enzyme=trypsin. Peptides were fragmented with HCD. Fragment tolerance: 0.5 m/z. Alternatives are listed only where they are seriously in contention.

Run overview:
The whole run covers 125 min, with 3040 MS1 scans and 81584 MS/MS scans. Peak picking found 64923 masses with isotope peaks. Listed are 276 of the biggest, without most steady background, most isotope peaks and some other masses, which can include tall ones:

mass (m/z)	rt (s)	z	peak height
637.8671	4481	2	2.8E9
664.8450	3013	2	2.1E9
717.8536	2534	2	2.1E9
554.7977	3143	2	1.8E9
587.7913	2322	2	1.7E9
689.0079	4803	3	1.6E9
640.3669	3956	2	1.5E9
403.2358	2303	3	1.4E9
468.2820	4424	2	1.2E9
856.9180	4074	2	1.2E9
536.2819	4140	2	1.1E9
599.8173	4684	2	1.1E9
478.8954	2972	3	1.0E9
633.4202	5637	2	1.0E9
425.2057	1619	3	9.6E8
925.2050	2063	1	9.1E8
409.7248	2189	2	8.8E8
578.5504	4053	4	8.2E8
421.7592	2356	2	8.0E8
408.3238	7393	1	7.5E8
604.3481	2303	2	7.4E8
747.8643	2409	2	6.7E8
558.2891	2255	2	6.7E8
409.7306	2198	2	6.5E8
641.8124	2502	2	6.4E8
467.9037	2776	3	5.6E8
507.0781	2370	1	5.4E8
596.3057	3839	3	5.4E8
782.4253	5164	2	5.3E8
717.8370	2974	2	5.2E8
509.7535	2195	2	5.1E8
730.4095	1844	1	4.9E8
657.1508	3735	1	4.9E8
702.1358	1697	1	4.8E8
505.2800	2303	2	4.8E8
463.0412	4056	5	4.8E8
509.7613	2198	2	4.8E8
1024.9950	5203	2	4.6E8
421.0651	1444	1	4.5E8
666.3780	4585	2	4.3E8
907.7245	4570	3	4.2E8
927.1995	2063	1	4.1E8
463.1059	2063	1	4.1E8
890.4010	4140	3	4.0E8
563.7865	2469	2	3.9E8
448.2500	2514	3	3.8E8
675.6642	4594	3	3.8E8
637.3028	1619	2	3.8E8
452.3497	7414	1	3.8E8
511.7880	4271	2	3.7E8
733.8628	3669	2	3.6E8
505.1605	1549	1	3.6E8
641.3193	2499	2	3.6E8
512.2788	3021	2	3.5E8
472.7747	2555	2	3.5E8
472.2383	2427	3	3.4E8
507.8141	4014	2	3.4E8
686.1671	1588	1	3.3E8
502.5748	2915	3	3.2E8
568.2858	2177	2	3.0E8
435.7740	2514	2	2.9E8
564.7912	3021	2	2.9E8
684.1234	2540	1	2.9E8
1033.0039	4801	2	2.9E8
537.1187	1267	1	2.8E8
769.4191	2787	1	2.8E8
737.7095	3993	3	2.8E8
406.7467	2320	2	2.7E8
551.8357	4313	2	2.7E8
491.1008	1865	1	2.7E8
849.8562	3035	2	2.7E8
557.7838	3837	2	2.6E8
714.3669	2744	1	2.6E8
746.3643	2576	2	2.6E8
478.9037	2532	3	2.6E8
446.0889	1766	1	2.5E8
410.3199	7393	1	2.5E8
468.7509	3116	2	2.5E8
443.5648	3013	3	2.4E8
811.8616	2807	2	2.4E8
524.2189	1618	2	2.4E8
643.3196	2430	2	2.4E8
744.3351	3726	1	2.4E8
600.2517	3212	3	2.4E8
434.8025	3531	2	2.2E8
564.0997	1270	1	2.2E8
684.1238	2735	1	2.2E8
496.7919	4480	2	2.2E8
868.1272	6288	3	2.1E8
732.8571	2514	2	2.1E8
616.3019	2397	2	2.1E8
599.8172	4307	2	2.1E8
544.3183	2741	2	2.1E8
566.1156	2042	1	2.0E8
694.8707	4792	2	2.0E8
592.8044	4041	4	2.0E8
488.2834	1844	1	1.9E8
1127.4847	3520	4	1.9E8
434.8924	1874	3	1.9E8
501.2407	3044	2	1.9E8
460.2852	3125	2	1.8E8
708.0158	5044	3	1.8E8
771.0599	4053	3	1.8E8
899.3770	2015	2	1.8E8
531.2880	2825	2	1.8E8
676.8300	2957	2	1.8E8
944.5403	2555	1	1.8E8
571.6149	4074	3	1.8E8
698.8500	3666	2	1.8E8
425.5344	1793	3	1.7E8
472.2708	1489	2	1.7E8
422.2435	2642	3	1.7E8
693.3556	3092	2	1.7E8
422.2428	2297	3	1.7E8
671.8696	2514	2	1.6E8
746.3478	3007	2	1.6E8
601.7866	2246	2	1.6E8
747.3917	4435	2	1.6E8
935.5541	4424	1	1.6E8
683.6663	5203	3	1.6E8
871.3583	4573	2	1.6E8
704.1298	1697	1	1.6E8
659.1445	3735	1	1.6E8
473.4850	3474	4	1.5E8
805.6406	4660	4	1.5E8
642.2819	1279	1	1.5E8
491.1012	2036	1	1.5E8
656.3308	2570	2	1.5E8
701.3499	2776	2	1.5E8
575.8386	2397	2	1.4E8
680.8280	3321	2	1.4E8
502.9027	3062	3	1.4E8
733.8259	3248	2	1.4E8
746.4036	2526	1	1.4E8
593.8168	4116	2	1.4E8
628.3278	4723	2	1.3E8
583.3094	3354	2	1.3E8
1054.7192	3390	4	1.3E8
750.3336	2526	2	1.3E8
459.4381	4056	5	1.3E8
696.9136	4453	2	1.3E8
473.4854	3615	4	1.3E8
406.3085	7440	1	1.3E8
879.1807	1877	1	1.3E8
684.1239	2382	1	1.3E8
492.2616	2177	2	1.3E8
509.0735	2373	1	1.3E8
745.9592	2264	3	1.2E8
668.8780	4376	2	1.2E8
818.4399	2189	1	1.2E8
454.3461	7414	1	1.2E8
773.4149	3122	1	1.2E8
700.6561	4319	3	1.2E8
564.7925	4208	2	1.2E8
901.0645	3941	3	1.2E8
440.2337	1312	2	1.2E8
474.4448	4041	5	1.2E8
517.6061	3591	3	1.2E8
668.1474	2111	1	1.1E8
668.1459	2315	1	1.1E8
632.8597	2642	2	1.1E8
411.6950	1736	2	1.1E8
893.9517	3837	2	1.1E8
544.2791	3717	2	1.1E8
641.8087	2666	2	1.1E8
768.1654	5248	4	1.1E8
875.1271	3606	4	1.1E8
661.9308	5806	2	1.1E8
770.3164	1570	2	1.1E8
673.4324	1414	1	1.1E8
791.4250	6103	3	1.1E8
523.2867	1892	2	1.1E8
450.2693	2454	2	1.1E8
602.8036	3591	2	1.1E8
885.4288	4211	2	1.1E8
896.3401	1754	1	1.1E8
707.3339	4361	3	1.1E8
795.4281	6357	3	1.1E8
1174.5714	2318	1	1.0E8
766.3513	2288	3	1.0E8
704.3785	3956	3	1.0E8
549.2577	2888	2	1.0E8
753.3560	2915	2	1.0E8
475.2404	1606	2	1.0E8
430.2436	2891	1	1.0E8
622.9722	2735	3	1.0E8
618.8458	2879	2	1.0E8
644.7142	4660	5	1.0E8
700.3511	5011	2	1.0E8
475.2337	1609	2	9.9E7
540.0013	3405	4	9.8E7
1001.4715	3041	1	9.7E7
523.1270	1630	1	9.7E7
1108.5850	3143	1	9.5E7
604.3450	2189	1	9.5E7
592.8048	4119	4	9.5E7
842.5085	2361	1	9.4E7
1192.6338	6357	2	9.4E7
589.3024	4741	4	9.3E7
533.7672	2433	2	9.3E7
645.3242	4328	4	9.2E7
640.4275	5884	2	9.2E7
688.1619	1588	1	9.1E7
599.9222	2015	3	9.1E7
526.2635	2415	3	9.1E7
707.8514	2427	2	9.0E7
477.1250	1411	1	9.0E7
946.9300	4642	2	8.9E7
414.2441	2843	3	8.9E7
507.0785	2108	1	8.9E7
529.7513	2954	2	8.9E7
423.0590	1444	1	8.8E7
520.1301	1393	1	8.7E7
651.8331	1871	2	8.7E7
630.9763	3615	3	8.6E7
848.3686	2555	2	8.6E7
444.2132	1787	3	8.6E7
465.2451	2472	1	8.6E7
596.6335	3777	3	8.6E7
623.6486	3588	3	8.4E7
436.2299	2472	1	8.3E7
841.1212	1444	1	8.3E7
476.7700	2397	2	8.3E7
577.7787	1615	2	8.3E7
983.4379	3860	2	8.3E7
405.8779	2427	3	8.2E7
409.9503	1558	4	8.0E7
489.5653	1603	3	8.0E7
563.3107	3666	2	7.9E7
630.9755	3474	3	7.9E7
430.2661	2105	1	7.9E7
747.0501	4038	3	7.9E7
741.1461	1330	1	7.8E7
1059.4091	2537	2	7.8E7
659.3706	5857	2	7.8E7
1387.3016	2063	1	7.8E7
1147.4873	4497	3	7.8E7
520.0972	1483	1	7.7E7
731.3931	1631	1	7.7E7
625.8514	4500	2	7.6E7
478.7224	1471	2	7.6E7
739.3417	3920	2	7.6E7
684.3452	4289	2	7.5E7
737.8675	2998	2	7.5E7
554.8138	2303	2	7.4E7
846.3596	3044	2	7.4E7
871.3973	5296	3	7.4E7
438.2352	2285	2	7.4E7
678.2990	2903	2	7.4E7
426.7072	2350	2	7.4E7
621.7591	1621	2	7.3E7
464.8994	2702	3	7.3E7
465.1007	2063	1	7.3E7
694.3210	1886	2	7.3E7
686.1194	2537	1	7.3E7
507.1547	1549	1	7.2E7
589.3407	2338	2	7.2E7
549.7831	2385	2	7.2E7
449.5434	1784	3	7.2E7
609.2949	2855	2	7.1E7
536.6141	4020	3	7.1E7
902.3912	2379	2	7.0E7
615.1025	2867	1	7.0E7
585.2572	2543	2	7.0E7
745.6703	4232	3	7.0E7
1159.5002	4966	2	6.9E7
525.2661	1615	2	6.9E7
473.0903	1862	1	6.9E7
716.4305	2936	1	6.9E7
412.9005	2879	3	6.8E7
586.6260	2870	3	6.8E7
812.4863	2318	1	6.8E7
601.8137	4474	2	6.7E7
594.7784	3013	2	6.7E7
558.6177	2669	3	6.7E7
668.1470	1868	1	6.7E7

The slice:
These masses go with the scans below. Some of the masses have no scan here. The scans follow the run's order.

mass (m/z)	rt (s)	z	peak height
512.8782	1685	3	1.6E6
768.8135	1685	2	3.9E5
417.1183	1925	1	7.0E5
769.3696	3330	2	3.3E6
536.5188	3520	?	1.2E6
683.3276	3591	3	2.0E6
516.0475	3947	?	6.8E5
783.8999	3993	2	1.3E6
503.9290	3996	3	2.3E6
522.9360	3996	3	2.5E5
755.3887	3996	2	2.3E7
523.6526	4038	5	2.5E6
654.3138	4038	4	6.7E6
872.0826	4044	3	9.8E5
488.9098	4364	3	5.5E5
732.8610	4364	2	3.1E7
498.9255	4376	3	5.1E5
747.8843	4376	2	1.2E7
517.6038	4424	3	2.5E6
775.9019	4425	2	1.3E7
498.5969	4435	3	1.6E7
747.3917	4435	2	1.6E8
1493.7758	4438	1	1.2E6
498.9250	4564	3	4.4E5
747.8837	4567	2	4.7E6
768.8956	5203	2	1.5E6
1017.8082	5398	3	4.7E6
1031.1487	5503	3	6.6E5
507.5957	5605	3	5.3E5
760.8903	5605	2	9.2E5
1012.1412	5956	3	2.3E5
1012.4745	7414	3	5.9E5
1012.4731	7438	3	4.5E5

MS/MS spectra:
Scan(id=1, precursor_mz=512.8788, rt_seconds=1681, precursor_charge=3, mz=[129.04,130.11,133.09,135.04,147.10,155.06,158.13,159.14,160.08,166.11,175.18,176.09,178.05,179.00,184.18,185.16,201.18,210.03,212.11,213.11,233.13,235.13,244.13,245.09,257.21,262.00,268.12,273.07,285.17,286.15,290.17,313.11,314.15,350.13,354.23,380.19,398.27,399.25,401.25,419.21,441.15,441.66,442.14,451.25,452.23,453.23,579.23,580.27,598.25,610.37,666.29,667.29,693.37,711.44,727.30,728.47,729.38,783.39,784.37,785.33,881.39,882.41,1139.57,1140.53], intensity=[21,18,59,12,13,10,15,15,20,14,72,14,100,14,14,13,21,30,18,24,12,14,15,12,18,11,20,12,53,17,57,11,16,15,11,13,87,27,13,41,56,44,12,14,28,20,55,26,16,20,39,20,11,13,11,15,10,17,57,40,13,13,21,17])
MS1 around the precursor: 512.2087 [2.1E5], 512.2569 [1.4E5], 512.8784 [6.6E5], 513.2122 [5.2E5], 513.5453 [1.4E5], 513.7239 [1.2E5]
Fragment matches:
y(1)-NH3 158.13
y(1) 175.18
a(2) 233.13
y(2) 290.17
b(3) 398.27
b(3) 13C 399.25
y(3)-H2O 401.25
y(3) 419.21
y(4) 579.23
y(4) 13C 580.27
b(5) 610.37
y(5) 666.29
y(5) 13C 667.29
b(6)-H2O 693.37
b(6) 711.44
y(9) 1139.57
y(9) 13C 1140.53
Candidate sequences:
#1 IFHPDTC(cam)SC(cam)EDR (prob. 80%)
#2 LFHPDTC(cam)SC(cam)EDR (prob. 15%)
The sequence fits with Ile and with Leu.

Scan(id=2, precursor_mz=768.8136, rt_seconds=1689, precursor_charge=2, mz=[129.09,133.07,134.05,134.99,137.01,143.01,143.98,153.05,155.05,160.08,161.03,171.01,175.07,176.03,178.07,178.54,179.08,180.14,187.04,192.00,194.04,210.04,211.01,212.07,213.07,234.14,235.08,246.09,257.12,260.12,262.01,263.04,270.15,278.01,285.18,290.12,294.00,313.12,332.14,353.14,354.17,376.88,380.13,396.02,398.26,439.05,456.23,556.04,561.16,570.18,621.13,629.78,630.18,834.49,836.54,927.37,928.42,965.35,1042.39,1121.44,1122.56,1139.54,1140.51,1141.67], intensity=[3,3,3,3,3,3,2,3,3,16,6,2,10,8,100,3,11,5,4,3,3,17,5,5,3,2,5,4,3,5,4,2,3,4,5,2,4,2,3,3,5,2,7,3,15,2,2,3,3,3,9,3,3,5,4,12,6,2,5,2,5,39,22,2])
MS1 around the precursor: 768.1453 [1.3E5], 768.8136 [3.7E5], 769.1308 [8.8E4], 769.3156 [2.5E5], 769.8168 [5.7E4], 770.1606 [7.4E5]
Fragment matches:
y(1) 175.07
y(2) 290.12
b(3) 398.26
y(7) 927.37
y(7) 13C 928.42
y(8) 1042.39
y(9)-H2O 1121.44
y(9) 1139.54
y(9) 13C 1140.51
Candidate sequences:
#1 IFHPDTC(cam)SC(cam)EDR (prob. 75%)
#2 LFHPDTC(cam)SC(cam)EDR (prob. 15%)
The sequence fits with Ile and with Leu.

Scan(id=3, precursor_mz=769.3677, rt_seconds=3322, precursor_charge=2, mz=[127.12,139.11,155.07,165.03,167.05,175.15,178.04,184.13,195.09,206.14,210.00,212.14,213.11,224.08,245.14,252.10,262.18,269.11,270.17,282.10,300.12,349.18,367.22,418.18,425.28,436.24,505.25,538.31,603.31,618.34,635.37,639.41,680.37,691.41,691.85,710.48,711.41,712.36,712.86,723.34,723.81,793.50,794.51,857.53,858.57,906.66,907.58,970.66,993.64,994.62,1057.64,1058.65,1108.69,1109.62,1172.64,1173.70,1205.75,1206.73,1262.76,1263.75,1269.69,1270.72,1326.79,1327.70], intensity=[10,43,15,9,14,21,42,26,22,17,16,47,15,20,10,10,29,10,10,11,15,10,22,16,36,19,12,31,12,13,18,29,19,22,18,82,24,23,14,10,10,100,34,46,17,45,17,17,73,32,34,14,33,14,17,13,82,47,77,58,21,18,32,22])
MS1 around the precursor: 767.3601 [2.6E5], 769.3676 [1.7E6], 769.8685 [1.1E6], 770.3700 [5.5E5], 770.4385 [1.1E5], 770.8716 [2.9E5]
Fragment matches:
y(1) 175.15
a(2) 184.13
b(2) 212.14
y(2)-NH3 245.14
y(2) 262.18
b(3) 269.11
y(3) 425.28
y(4) 538.31
y(11)^2 635.37
y(5) 639.41
y(6) 710.48
y(6) 13C 711.41
y(7) 857.53
y(7) 13C 858.57
y(8) 970.66
y(9) 1057.64
y(9) 13C 1058.65
y(10) 1172.64
y(10) 13C 1173.70
y(11) 1269.69
y(11) 13C 1270.72
y(12) 1326.79
y(12) 13C 1327.70
Candidate sequences:
#1 (cam)-GPGPDSLM(ox)ATLYSR (prob. 50%)

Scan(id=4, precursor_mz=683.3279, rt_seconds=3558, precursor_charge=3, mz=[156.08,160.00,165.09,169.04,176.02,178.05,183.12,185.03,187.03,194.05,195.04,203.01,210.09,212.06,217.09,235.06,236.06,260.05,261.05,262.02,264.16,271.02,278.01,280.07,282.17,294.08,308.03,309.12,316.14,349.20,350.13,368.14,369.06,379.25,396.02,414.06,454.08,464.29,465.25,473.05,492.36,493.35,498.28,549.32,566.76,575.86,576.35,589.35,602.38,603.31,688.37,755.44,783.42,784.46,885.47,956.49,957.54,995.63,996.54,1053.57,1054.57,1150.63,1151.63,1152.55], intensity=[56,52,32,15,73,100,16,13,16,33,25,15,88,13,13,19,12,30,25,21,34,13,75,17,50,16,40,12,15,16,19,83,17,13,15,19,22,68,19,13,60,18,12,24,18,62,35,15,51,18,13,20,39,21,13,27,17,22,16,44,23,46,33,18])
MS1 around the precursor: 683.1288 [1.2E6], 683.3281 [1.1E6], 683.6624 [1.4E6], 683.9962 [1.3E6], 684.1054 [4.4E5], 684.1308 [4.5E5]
Fragment matches:
y(1) 156.08
y(2) 271.02
a(2) 280.07
b(2) 308.03
y(3)-H2O 350.13
y(3) 368.14
y(3) 13C 369.06
a(3) 379.25
b(9)^2 498.28
y(11)^2 575.86
y(5) 602.38
y(5) 13C 603.31
b(6) 688.37
y(8) 885.47
y(9) 956.49
y(9) 13C 957.54
b(9) 995.63
b(9) 13C 996.54
y(10) 1053.57
y(10) 13C 1054.57
y(11) 1150.63
y(11) 13C 1151.63
Candidate sequences:
#1 FC(cam)VPPSPIPPAGPEPHPDH (prob. 99%)

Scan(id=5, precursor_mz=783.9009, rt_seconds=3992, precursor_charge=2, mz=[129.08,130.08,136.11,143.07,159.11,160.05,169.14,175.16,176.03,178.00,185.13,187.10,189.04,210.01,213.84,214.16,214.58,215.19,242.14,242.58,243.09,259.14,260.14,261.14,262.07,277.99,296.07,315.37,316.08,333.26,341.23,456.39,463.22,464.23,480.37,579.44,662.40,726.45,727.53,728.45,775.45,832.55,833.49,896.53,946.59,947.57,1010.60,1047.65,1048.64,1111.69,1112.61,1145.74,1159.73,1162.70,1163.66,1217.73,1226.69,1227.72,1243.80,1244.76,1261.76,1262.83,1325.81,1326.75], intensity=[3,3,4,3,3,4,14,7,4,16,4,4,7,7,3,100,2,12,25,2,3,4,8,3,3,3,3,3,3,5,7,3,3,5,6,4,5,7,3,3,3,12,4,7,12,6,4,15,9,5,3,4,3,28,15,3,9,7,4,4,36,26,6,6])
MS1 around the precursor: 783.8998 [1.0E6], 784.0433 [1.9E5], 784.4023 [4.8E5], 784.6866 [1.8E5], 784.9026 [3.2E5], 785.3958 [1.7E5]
Fragment matches:
b(1) 129.08
y(1) 175.16
a(2) 214.16
b(2) 242.14
y(2)-NH3 259.14
y(3) 333.26
b(3) 341.23
b(4) 456.39
y(4)-NH3 463.22
y(4) 480.37
y(5) 579.44
y(6) 726.45
y(6) 13C 727.53
b(7) 728.45
y(8) 896.53
y(9) 1010.60
y(10) 1111.69
y(10) 13C 1112.61
b(11)-NH3 1217.73
y(11) 1226.69
y(11) 13C 1227.72
y(12) 1325.81
y(12) 13C 1326.75
Candidate sequences:
#1 (cam)-AIVDTNGIM(ox)VFGTR (prob. 90%)

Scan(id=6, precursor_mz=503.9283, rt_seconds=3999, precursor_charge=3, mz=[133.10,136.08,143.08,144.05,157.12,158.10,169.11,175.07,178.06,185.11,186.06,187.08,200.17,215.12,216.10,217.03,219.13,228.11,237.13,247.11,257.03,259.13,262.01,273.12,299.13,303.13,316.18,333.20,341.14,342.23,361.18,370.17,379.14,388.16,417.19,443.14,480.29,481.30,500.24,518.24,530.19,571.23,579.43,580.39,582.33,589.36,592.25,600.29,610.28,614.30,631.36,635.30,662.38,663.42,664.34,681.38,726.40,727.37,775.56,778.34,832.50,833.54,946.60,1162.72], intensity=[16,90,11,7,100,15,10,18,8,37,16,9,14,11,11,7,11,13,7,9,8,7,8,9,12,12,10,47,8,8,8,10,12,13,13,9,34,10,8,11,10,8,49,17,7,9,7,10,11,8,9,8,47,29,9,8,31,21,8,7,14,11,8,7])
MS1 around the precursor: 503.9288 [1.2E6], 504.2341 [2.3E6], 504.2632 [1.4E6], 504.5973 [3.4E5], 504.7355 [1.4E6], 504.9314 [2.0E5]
Against scan 5, the neutral mass is about 57.02 Da lighter. Recurring here: that scan's y(1), y(3), y(4), y(5) and y(6). Shifted by that mass: scan 5's b(2) to 185.11.
Fragment matches:
a(2) or y(1)-H2O 157.12
y(1) 175.07
b(2) 185.11
y(2)-NH3 259.13
y(3)-NH3 316.18
y(3) 333.20
y(4) 480.29
y(4) 13C 481.30
b(5) 500.24
y(5) 579.43
y(5) 13C 580.39
b(11)^2 589.36
b(6) 614.30
y(6) 726.40
Candidate sequences:
#1 AIVDTNGIM(ox)VFGTR (prob. 99%)

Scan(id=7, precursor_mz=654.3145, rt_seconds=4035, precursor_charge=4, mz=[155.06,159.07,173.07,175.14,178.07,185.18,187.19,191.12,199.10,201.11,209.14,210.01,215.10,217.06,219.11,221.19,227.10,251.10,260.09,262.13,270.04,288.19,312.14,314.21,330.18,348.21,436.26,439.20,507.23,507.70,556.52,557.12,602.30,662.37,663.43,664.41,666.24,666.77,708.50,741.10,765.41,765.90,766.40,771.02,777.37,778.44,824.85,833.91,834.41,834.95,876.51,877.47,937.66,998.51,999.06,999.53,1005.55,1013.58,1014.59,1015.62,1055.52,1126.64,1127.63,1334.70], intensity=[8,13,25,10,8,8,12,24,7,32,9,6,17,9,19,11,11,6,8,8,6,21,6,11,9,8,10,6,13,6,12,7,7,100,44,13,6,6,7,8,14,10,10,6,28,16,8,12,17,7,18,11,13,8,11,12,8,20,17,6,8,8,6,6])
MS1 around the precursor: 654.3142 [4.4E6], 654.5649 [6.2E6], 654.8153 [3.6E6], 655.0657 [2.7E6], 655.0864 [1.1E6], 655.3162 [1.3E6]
Fragment matches:
b(2) 159.07
y(1) 175.14
b(3)-H2O 288.19
y(3) 436.26
y(8)^2 507.23
y(13)^3 556.52
b(6)-NH3 602.30
y(5) 662.37
y(5) 13C 663.43
y(16)^3 666.24
y(12)^2 or b(20)^3 765.41
y(6) 777.37
y(6) 13C 778.44
y(13)^2 833.91
y(7) 876.51
y(7) 13C 877.47
y(16)^2 998.51
y(8) 1013.58
y(9) 1126.64
y(9) 13C 1127.63
Candidate sequences:
#1 GTFAELSELHC(cam)DKLHVDPENFR (prob. 99%)

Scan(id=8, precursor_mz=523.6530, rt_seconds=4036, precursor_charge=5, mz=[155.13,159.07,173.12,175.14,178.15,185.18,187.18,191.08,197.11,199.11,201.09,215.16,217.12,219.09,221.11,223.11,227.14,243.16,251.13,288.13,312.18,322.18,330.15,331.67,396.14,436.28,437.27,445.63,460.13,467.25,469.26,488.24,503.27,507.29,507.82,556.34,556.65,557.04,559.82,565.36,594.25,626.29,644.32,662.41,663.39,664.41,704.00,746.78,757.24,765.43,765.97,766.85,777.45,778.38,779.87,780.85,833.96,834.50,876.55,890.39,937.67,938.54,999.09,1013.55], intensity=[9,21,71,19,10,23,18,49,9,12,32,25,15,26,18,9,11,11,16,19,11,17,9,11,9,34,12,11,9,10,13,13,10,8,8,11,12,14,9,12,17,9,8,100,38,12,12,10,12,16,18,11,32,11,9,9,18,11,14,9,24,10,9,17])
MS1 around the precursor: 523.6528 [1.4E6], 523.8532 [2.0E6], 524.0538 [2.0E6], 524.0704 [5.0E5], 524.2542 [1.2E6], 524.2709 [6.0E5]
Same neutral mass as scan 7, at another charge and at about the same time. The peaks in common include that scan's y(1), y(3), y(5), y(6), y(7), y(8), y(8)^2 and y(13)^2.
Fragment matches:
b(2) 159.07
y(1) 175.14
y(2) 322.18
y(5)^2 331.67
y(3) 436.28
y(3) 13C 437.27
b(5)-H2O 488.24
y(8)^2 507.29
y(4) 565.36
y(5)-H2O 644.32
y(5) 662.41
y(5) 13C 663.39
y(12)^2 765.43
y(6) 777.45
y(6) 13C 778.38
y(13)^2 833.96
y(7) 876.55
y(14)^2 890.39
y(8) 1013.55
Candidate sequences:
#1 GTFAELSELHC(cam)DKLHVDPENFR (prob. 99%)

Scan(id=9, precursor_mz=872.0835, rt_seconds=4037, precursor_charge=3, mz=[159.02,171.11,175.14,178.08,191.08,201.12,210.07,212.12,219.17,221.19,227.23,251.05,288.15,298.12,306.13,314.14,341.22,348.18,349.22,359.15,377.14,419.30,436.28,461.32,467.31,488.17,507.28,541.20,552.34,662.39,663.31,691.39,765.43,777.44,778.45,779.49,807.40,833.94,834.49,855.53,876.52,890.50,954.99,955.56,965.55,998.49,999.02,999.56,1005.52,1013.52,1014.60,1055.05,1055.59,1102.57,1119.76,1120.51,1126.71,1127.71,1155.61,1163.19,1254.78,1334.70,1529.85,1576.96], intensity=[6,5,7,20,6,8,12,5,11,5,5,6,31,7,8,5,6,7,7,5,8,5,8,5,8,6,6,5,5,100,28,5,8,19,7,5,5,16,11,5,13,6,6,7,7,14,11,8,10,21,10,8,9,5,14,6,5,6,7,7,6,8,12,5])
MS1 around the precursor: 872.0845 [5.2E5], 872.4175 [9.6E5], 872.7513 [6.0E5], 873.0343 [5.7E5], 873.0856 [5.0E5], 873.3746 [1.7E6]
The same neutral mass as scan 8, in a different charge state and at about the same time. The peaks in common include scan 8's y(5), y(6), y(7), y(8), y(8)^2, y(12)^2, y(13)^2 and y(14)^2.
Fragment matches:
b(2) 159.02
y(1) 175.14
b(3)-H2O 288.15
b(3) 306.13
a(4) 349.22
b(4)-H2O 359.15
b(4) 377.14
y(3)-NH3 419.30
y(3) 436.28
b(5)-H2O 488.17
y(8)^2 507.28
y(5) 662.39
y(5) 13C 663.31
y(12)^2 765.43
y(6) 777.44
y(6) 13C 778.45
a(8) 807.40
y(13)^2 833.94
y(7) 876.52
y(14)^2 890.50
y(15)^2 954.99
y(16)^2 998.49
y(8) 1013.52
y(8) 13C 1014.60
y(17)^2 1055.05
y(18)^2 1119.76
y(9) 1126.71
y(10) 1254.78
y(12) 1529.85
Candidate sequences:
#1 GTFAELSELHC(cam)DKLHVDPENFR (prob. 99%)

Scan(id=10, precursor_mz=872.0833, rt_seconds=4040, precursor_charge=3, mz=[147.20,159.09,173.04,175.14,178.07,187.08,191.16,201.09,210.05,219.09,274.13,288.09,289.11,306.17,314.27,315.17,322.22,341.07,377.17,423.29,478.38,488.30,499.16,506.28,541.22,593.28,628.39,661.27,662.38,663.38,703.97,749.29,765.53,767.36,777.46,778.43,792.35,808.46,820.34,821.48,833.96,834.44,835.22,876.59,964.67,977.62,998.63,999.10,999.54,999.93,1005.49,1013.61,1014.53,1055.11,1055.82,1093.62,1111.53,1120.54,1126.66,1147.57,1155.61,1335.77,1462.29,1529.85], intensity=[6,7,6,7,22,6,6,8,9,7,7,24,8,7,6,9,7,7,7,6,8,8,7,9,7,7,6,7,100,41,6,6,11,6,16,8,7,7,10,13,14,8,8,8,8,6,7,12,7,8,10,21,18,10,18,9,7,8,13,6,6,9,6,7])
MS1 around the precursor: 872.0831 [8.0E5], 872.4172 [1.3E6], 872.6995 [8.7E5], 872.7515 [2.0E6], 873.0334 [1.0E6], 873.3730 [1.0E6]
Same neutral mass as scan 8, at another charge and at about the same time. The peaks in common include scan 8's y(1), y(2), y(5), y(6), y(7), y(8), y(12)^2 and y(13)^2.
Fragment matches:
b(2) 159.09
y(1) 175.14
b(3) 306.17
y(2) 322.22
b(4) 377.17
a(5) 478.38
b(5)-H2O 488.30
b(5) 506.28
y(5) 662.38
y(5) 13C 663.38
y(12)^2 765.53
y(6) 777.46
y(6) 13C 778.43
y(13)^2 833.96
y(7) 876.59
y(16)^2 998.63
y(8) 1013.61
y(17)^2 1055.11
y(9) 1126.66
y(12) 1529.85
Candidate sequences:
#1 GTFAELSELHC(cam)DKLHVDPENFR (prob. 99%)

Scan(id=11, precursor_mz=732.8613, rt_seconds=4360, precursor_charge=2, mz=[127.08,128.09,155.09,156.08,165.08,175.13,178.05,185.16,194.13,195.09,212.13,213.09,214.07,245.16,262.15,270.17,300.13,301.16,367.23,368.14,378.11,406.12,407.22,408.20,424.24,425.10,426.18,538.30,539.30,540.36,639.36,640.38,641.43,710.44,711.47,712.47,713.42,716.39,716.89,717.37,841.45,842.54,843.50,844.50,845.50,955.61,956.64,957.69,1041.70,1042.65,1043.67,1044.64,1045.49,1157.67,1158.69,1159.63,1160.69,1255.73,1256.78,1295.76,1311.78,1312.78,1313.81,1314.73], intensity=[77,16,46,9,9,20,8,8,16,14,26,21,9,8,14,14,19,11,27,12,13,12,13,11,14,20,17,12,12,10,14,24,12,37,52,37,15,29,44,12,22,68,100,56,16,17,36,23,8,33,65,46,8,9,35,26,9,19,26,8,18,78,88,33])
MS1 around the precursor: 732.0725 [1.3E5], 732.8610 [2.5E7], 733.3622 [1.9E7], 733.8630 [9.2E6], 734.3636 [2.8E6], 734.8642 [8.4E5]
Fragment matches:
a(2) 127.08
b(2) 155.09
y(1) 175.13
b(3)-H2O 194.13
b(3) 212.13
y(2)-NH3 245.16
y(2) 262.15
b(5)-H2O 406.12
y(3)-H2O or b(5)-NH3 407.22
b(5) 424.24
y(3) 425.10
y(4) 538.30
y(5) 639.36
y(6) 710.44
y(7) 841.45
y(9) 1041.70
Candidate sequences:
#1 GPGPDSLMATLYSR (prob. 99%)

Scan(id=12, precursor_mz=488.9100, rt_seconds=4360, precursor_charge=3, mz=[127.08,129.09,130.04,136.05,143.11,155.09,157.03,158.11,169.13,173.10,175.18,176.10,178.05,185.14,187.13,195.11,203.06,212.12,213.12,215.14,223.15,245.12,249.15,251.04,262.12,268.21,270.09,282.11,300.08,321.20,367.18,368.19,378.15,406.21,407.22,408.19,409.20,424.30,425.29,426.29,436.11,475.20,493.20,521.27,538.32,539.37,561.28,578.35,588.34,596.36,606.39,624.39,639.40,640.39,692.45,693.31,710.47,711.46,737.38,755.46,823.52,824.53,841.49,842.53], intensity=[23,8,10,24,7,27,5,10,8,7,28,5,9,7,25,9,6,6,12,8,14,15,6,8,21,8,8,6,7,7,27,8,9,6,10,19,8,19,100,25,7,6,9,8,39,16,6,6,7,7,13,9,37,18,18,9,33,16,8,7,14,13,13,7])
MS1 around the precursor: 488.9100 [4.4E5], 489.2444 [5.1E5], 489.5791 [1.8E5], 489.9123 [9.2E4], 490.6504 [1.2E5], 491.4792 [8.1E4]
The same neutral mass as scan 11, in a different charge state and at about the same time. The peaks in common include scan 11's b(5), y(1), y(2), y(3), y(4), y(5), y(6) and y(7).
Fragment matches:
a(2) 127.08
imm(Y) 136.05
b(2) 155.09
y(1)-NH3 158.11
y(1) 175.18
b(3) 212.12
y(2) 262.12
b(8)^2 378.15
b(5)-H2O 406.21
y(3)-H2O or b(5)-NH3 407.22
b(5) 424.30
y(3) 425.29
y(3) 13C 426.29
y(4) 538.32
y(4) 13C 539.37
b(7)-H2O 606.39
b(7) 624.39
y(5) 639.40
y(5) 13C 640.39
y(6)-H2O 692.45
y(6)-H2O 13C 693.31
y(6) 710.47
y(6) 13C 711.46
b(8)-H2O 737.38
b(8) 755.46
y(7) 841.49
y(7) 13C 842.53
Candidate sequences:
#1 GPGPDSLMATLYSR (prob. 99%)

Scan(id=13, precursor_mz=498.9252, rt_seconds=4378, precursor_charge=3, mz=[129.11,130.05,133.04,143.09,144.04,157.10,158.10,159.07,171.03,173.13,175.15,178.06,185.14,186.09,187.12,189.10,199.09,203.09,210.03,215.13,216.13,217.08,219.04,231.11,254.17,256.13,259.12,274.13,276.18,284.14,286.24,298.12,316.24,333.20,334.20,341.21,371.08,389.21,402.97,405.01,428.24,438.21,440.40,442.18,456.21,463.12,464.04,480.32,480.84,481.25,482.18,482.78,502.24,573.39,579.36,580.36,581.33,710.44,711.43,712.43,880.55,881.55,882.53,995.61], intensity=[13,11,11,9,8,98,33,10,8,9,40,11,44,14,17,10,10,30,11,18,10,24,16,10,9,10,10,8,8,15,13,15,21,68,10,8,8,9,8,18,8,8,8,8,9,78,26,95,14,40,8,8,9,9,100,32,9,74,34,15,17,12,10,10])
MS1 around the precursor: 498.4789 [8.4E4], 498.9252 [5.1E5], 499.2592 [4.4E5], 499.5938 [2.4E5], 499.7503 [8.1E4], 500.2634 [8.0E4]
Relative to scan 6, the neutral mass is about 15.01 Da lighter. Shared peaks include scan 6's b(2), y(1), y(3), y(4) and y(5).
Fragment matches:
y(1)-H2O or a(2) 157.10
y(1) 175.15
b(2) 185.14
a(3) 256.13
y(2) 276.18
b(3) 284.14
y(3)-NH3 316.24
y(3) 333.20
y(4) 480.32
y(5) 579.36
y(5) 13C 580.36
y(6) 710.44
y(6) 13C 711.43
y(8) 880.55
y(8) 13C 881.55
y(9) 995.61
Candidate sequences:
#1 AIVDTN(deam)GIMVFGTR (prob. 95%)

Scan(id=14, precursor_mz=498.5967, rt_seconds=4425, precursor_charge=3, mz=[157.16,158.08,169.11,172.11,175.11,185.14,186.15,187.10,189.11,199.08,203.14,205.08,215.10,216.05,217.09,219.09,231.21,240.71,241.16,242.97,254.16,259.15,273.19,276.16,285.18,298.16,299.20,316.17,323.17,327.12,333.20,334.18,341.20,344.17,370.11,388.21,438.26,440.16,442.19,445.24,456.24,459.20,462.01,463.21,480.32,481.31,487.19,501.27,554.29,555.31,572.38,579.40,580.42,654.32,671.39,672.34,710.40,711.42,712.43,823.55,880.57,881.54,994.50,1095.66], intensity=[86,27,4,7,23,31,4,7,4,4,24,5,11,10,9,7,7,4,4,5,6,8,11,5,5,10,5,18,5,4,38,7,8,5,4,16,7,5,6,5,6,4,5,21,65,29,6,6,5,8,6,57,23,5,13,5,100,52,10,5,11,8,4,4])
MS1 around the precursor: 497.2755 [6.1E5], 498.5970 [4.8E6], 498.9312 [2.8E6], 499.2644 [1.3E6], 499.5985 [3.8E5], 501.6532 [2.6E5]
Compared with scan 13, this peptide measures about 0.99 Da lighter. Shared peaks include scan 13's b(2), y(1), y(2), y(3), y(4), y(5), y(6) and y(8).
Fragment matches:
a(2) or y(1)-H2O 157.16
y(1) 175.11
b(2) 185.14
y(4)^2 240.71
y(2)-NH3 259.15
y(2) 276.16
y(3)-NH3 316.17
y(3) 333.20
y(4)-NH3 463.21
y(4) 480.32
b(11)-H2O^2 572.38
y(5) 579.40
y(5) 13C 580.42
b(7)-NH3 654.32
b(7) 671.39
b(7) 13C 672.34
y(6) 710.40
y(6) 13C 711.42
y(7) 823.55
y(8) 880.57
y(9) 994.50
y(10) 1095.66
Candidate sequences:
#1 AIVDTNGIMVFGTR (prob. 99%)

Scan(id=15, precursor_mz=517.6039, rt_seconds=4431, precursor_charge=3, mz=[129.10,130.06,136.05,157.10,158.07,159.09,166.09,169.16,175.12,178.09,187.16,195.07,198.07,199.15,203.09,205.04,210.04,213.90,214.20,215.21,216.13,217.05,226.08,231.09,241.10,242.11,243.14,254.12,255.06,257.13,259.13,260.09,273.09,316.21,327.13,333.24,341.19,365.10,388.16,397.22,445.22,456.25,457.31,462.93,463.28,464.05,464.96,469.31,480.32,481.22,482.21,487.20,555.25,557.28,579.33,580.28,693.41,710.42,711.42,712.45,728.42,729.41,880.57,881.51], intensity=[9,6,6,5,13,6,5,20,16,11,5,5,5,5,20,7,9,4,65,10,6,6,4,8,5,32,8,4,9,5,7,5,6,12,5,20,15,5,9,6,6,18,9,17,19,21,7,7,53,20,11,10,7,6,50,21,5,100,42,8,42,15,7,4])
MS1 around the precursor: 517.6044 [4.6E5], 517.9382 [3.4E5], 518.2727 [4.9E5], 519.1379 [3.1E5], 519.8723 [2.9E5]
Against scan 14, this peptide measures about 57.02 Da heavier. Shared peaks include scan 14's y(1), y(3), y(4), y(5), y(6) and y(8). Moved by the same mass: scan 14's b(2) to 242.11, b(7) to 728.42.
Fragment matches:
b(1) 129.10
y(1)-H2O 157.10
y(1)-NH3 158.07
y(1) 175.12
a(2) 214.20
b(2) 242.11
y(2)-NH3 259.13
y(3)-NH3 316.21
y(3) 333.24
b(3) 341.19
b(4) 456.25
y(4)-NH3 463.28
y(4) 480.32
y(4) 13C 481.22
b(9)^2 487.20
b(5) 557.28
y(5) 579.33
y(5) 13C 580.28
y(6)-NH3 693.41
y(6) 710.42
y(6) 13C 711.42
b(7) 728.42
b(7) 13C 729.41
y(8) 880.57
y(8) 13C 881.51
Candidate sequences:
#1 (cam)-AIVDTNGIMVFGTR (prob. 90%)

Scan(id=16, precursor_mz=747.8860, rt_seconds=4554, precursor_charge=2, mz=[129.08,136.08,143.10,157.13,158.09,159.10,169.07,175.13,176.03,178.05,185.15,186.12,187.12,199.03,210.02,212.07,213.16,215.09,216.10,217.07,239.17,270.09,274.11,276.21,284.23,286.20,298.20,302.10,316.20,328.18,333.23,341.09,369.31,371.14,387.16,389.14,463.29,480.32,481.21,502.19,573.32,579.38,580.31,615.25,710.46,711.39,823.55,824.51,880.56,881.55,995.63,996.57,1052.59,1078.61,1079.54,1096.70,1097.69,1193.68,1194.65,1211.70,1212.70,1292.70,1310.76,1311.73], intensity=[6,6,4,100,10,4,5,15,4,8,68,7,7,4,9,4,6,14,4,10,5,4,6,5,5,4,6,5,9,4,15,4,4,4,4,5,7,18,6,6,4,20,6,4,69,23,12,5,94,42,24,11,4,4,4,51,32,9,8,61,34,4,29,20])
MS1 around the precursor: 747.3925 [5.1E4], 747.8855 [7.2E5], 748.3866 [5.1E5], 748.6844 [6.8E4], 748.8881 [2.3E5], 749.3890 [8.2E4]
Same neutral mass as scan 13, at another charge, but 3 min later. Shared peaks include scan 13's y(1), y(2), y(3), y(4), y(5), y(6), y(8) and y(9).
Fragment matches:
a(2) 157.13
y(1) 175.13
b(2) 185.15
y(2) 276.21
b(3) 284.23
y(3)-NH3 316.20
y(3) 333.23
y(4)-NH3 463.29
y(4) 480.32
y(4) 13C 481.21
y(5) 579.38
y(5) 13C 580.31
b(6) 615.25
y(6) 710.46
y(6) 13C 711.39
y(7) 823.55
y(7) 13C 824.51
y(8) 880.56
y(8) 13C 881.55
y(9) 995.63
y(9) 13C 996.57
y(10)-H2O 1078.61
y(10) 1096.70
y(10) 13C 1097.69
y(11)-H2O 1193.68
y(11) 1211.70
y(11) 13C 1212.70
y(12) 1310.76
y(12) 13C 1311.73
Candidate sequences:
#1 AIVDTN(deam)GIMVFGTR (prob. 98%)

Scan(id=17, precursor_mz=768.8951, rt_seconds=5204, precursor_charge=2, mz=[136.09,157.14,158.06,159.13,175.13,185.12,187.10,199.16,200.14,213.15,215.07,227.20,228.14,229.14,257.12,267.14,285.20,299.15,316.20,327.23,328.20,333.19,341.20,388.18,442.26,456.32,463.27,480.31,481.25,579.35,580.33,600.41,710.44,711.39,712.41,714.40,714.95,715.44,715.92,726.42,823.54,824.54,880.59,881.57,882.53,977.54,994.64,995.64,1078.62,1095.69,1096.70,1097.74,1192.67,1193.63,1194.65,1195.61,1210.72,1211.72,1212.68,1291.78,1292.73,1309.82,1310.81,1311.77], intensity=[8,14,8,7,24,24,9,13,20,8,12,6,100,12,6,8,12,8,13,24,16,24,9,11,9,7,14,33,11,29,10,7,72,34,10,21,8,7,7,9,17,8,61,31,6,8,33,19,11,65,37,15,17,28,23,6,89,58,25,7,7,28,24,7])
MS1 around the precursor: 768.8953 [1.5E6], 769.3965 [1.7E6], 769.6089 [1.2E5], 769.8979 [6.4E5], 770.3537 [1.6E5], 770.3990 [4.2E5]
Against scan 15, this peptide measures about 14.01 Da lighter. Recurring here: scan 15's y(1), y(3), y(4), y(5), y(6) and y(8). Moved by the same mass: scan 15's b(2) to 228.14, b(3) to 327.23, b(4) to 442.26, b(7) to 714.40.
Fragment matches:
y(1)-H2O 157.14
y(1) 175.13
a(2) 200.14
b(2) 228.14
a(3) 299.15
y(3)-NH3 316.20
b(3) 327.23
y(3) 333.19
b(4) 442.26
y(4)-NH3 463.27
y(4) 480.31
y(4) 13C 481.25
y(5) 579.35
y(5) 13C 580.33
y(6) 710.44
y(6) 13C 711.39
b(7) 714.40
y(7) 823.54
y(7) 13C 824.54
y(8) 880.59
y(8) 13C 881.57
y(9)-NH3 977.54
y(9) 994.64
y(9) 13C 995.64
y(10)-NH3 1078.62
y(10) 1095.69
y(10) 13C 1096.70
y(11)-H2O 1192.67
y(11)-NH3 1193.63
y(11)-NH3 13C 1194.65
y(11) 1210.72
y(11) 13C 1211.72
y(12)-H2O 1291.78
y(12)-NH3 1292.73
y(12) 1309.82
y(12) 13C 1310.81
Candidate sequences:
#1 (carb)-AIVDTNGIMVFGTR (prob. 85%)

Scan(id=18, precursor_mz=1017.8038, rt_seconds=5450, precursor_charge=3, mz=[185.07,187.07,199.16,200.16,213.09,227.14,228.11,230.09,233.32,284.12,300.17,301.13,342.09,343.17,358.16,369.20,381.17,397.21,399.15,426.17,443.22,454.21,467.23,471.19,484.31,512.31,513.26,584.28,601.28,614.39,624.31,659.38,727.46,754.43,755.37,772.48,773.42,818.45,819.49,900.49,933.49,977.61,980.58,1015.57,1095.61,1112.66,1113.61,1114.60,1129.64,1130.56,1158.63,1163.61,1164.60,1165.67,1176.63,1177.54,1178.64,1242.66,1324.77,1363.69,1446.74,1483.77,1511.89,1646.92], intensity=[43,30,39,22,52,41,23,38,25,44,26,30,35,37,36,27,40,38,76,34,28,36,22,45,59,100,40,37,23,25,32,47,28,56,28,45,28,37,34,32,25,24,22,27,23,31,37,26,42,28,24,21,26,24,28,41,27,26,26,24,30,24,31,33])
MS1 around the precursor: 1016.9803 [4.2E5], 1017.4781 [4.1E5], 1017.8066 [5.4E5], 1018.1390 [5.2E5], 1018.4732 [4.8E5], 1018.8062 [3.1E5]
Fragment matches:
a(2) 185.07
b(2) 213.09
b(3) 342.09
b(4)-H2O or y(7)^2 381.17
b(4) 399.15
y(9)^2 467.23
b(5) 512.31
b(5) 13C 513.26
y(6) 624.31
b(6) 659.38
b(7)-H2O 754.43
b(7)-H2O 13C 755.37
b(7) 772.48
b(7) 13C 773.42
y(8) 818.45
b(8) 900.49
y(9) 933.49
b(9) 1015.57
b(10) 1129.64
b(10) 13C 1130.56
y(11) 1177.54
y(11) 13C 1178.64
b(11) 1242.66
b(12)-NH3 1324.77
y(13) 1363.69
Candidate sequences:
#1 DPEGLFLQDNIVAEFSVDEN(deam)GHM(ox)SATAK (prob. 90%)

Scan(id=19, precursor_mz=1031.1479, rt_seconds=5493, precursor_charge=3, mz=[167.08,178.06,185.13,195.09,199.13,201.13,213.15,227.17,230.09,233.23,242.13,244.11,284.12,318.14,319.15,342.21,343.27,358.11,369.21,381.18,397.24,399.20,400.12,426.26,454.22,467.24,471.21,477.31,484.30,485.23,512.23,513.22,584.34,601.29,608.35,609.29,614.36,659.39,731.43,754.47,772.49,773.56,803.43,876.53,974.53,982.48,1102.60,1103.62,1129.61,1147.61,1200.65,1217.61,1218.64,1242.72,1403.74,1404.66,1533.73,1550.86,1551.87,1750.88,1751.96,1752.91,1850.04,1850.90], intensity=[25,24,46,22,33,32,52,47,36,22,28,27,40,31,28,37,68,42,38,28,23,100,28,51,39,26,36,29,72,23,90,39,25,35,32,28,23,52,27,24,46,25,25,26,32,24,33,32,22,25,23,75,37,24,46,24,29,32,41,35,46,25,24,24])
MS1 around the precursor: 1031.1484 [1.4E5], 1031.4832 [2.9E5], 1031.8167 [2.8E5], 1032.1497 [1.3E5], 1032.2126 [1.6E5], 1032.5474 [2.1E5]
Relative to scan 18, the neutral mass is about 40.03 Da heavier. Shared peaks include that scan's b(2), b(3), b(4), b(5), b(6), b(7), b(10) and b(11). Shifted by that mass: scan 18's y(11) to 1217.61, y(13) to 1403.74.
Fragment matches:
a(2) 185.13
b(2)-H2O 195.09
b(2) 213.15
b(3) 342.21
b(4)-H2O 381.18
b(4) 399.20
b(4) 13C 400.12
y(5) 477.31
b(5) 512.23
b(5) 13C 513.22
y(16)^3 584.34
y(6) 608.35
b(6) 659.39
y(20)^3 731.43
b(7)-H2O 754.47
b(7) 772.49
b(7) 13C 773.56
y(10) 1102.60
b(10) 1129.61
y(11)-NH3 1200.65
y(11) 1217.61
y(11) 13C 1218.64
b(11) 1242.72
y(13) 1403.74
y(13) 13C 1404.66
y(14)-NH3 1533.73
y(14) 1550.86
y(16) 1750.88
y(16) 13C 1751.96
y(17) 1850.04
y(17) 13C 1850.90
Candidate sequences:
#1 DPEGLFLQDNIVAEFSVDENGH(cam)MSATAK (prob. 50%)
#2 DPEGLFLQDNIVAEFSVDE(cam)NGHMSATAK (prob. 15%)
Positional isomers that this scan does not fully resolve.

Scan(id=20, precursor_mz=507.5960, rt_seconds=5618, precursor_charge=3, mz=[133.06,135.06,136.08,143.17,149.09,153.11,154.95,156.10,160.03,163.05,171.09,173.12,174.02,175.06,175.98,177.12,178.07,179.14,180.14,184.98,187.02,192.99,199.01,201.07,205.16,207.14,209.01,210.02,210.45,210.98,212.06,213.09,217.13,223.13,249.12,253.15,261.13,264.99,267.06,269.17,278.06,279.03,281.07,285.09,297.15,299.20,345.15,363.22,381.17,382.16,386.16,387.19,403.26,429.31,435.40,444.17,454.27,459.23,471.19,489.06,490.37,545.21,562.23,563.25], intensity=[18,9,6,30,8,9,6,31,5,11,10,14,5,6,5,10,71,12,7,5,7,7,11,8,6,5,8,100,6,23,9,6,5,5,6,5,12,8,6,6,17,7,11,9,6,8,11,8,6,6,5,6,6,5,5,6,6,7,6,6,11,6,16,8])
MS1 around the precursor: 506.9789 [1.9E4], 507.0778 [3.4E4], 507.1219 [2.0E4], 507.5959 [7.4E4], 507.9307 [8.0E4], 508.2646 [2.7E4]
Fragment matches:
y(2)^2 or a(2) 143.17
b(2)-H2O 153.11
y(1) 156.10
b(2) 171.09
y(2) 285.09
b(3) 299.20
y(3)-H2O 381.17
b(4) 386.16
y(4) 562.23
Candidate sequences:
#1 GIQSFLLSIYNEH (prob. 99%)

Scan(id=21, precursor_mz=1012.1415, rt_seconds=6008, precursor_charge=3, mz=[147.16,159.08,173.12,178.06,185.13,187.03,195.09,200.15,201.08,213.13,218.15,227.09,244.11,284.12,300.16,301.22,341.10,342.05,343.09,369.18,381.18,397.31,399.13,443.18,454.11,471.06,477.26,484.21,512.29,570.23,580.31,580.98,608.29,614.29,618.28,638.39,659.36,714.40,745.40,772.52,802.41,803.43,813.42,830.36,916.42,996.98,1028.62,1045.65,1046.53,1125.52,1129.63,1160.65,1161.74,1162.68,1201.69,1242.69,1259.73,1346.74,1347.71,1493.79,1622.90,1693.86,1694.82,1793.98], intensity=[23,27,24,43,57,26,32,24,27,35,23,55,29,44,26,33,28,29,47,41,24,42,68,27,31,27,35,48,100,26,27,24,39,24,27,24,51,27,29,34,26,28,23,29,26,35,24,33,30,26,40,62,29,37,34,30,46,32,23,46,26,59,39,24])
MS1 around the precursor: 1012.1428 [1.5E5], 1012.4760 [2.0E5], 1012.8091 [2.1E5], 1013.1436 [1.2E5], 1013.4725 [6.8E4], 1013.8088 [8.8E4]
Against scan 18, the neutral mass is about 16.99 Da lighter. Recurring here: scan 18's b(2), b(4), b(5), b(6), b(7), b(10) and b(11). Shifted by that mass: scan 18's y(9) to 916.42, y(11) to 1160.65, y(13) to 1346.74.
Fragment matches:
y(1) 147.16
a(2) 185.13
y(2)-H2O or b(4)^2 200.15
b(2) 213.13
y(2) 218.15
b(4)-H2O 381.18
b(4) 399.13
y(5) 477.26
b(5) 512.29
y(11)^2 580.98
y(6) 608.29
b(6) 659.36
y(7) 745.40
b(7) 772.52
y(8) 802.41
y(9) 916.42
y(10)-NH3 1028.62
y(10) 1045.65
b(10) 1129.63
y(11) 1160.65
y(11) 13C 1161.74
b(11) 1242.69
y(12) 1259.73
y(13) 1346.74
y(13) 13C 1347.71
y(14) 1493.79
y(15) 1622.90
y(16) 1693.86
y(16) 13C 1694.82
Candidate sequences:
#1 DPEGLFLQDNIVAEFSVDENGHMSATAK (prob. 99%)

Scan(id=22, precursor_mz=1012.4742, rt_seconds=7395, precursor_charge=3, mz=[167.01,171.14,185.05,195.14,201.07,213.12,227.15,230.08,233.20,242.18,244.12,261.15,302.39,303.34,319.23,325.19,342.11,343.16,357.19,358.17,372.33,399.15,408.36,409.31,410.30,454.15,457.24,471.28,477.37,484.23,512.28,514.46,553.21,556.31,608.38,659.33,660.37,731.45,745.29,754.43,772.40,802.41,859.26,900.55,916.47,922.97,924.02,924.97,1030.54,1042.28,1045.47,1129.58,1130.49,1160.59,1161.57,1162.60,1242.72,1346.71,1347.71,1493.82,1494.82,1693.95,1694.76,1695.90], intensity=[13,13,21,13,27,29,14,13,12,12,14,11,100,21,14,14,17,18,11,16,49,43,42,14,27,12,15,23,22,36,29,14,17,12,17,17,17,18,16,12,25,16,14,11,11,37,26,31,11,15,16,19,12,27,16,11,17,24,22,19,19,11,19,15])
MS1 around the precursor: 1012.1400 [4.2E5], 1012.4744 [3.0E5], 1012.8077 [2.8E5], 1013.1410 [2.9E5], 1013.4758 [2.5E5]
Fragment matches:
a(2) 185.05
b(2)-H2O 195.14
b(2) 213.12
y(3) 319.23
b(3) 342.11
y(4)-H2O 372.33
b(4) 399.15
y(5) 477.37
a(5) 484.23
b(5) 512.28
y(6) 608.38
b(6) 659.33
y(7) 745.29
b(7)-H2O 754.43
b(7) 772.40
y(8) 802.41
b(8) 900.55
y(9) 916.47
y(10) 1045.47
b(10) 1129.58
b(10) 13C 1130.49
y(11) 1160.59
y(11) 13C 1161.57
b(11) 1242.72
y(13) 1346.71
y(13) 13C 1347.71
y(14) 1493.82
y(14) 13C 1494.82
y(16) 1693.95
Candidate sequences:
#1 DPEGLFLQDNIVAEFSVDENGHMSATAK at M+1 (prob. 80%)

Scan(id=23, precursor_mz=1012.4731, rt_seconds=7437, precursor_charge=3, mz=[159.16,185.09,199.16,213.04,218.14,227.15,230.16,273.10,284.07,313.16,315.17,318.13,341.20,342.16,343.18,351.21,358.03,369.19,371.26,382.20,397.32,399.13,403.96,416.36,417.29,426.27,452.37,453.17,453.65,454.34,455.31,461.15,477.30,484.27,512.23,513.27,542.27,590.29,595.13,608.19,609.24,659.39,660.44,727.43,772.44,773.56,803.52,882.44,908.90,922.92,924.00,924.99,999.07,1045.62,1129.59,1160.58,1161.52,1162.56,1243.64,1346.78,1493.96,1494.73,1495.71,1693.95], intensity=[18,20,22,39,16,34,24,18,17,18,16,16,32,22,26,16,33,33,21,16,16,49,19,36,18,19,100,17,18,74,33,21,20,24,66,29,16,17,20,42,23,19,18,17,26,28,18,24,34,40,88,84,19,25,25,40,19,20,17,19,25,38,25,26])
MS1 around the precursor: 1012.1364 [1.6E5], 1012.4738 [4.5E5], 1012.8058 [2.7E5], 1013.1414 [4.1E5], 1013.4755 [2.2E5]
Fragment matches:
a(2) 185.09
b(2) 213.04
y(2) 218.14
a(4) 371.26
b(4) 399.13
y(5) 477.30
a(5) 484.27
b(5) 512.23
b(5) 13C 513.27
y(6)-H2O 590.29
y(6) 608.19
b(6) 659.39
y(7)-H2O 727.43
b(7) 772.44
b(8)-H2O 882.44
y(10) 1045.62
b(10) 1129.59
y(11) 1160.58
y(11) 13C 1161.52
y(13) 1346.78
y(16) 1693.95
Candidate sequences:
#1 DPEGLFLQDNIVAEFSVDENGHMSATAK at M+1 (prob. 65%)
#2 DPEGLFLQDN(deam)IVAEFSVDENGHMSATAK (prob. 5%)

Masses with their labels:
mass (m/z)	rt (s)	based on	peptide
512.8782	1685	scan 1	IFHPDTC(cam)SC(cam)EDR (I or L uncertain)
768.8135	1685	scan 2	IFHPDTC(cam)SC(cam)EDR (I or L uncertain)
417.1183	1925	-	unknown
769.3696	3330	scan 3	(cam)-GPGPDSLM(ox)ATLYSR (uncertain)
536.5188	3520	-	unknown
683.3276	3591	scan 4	FC(cam)VPPSPIPPAGPEPHPDH
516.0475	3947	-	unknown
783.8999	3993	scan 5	(cam)-AIVDTNGIM(ox)VFGTR
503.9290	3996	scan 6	AIVDTNGIM(ox)VFGTR
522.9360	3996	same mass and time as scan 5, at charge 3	(cam)-AIVDTNGIM(ox)VFGTR
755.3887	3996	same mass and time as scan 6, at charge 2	AIVDTNGIM(ox)VFGTR
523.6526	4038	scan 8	GTFAELSELHC(cam)DKLHVDPENFR
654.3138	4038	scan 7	GTFAELSELHC(cam)DKLHVDPENFR
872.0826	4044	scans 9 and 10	GTFAELSELHC(cam)DKLHVDPENFR
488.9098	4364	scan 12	GPGPDSLMATLYSR
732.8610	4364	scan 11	GPGPDSLMATLYSR
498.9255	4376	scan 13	AIVDTN(deam)GIMVFGTR
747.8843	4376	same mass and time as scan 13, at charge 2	AIVDTN(deam)GIMVFGTR
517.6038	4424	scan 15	(cam)-AIVDTNGIMVFGTR
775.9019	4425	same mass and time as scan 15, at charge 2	(cam)-AIVDTNGIMVFGTR
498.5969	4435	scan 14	AIVDTNGIMVFGTR
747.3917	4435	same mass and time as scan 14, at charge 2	AIVDTNGIMVFGTR
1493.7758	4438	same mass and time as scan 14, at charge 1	AIVDTNGIMVFGTR
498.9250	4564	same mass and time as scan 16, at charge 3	AIVDTN(deam)GIMVFGTR
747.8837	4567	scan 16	AIVDTN(deam)GIMVFGTR
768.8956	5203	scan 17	(carb)-AIVDTNGIMVFGTR
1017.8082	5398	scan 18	DPEGLFLQDNIVAEFSVDEN(deam)GHM(ox)SATAK
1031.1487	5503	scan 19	DPEGLFLQDNIVAEFSVDENGH(cam)MSATAK (uncertain)
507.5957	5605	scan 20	GIQSFLLSIYNEH
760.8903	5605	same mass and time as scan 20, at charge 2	GIQSFLLSIYNEH
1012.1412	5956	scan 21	DPEGLFLQDNIVAEFSVDENGHMSATAK
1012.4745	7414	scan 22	DPEGLFLQDNIVAEFSVDENGHMSATAK at M+1 (uncertain)
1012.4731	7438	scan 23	DPEGLFLQDNIVAEFSVDENGHMSATAK at M+1 (uncertain)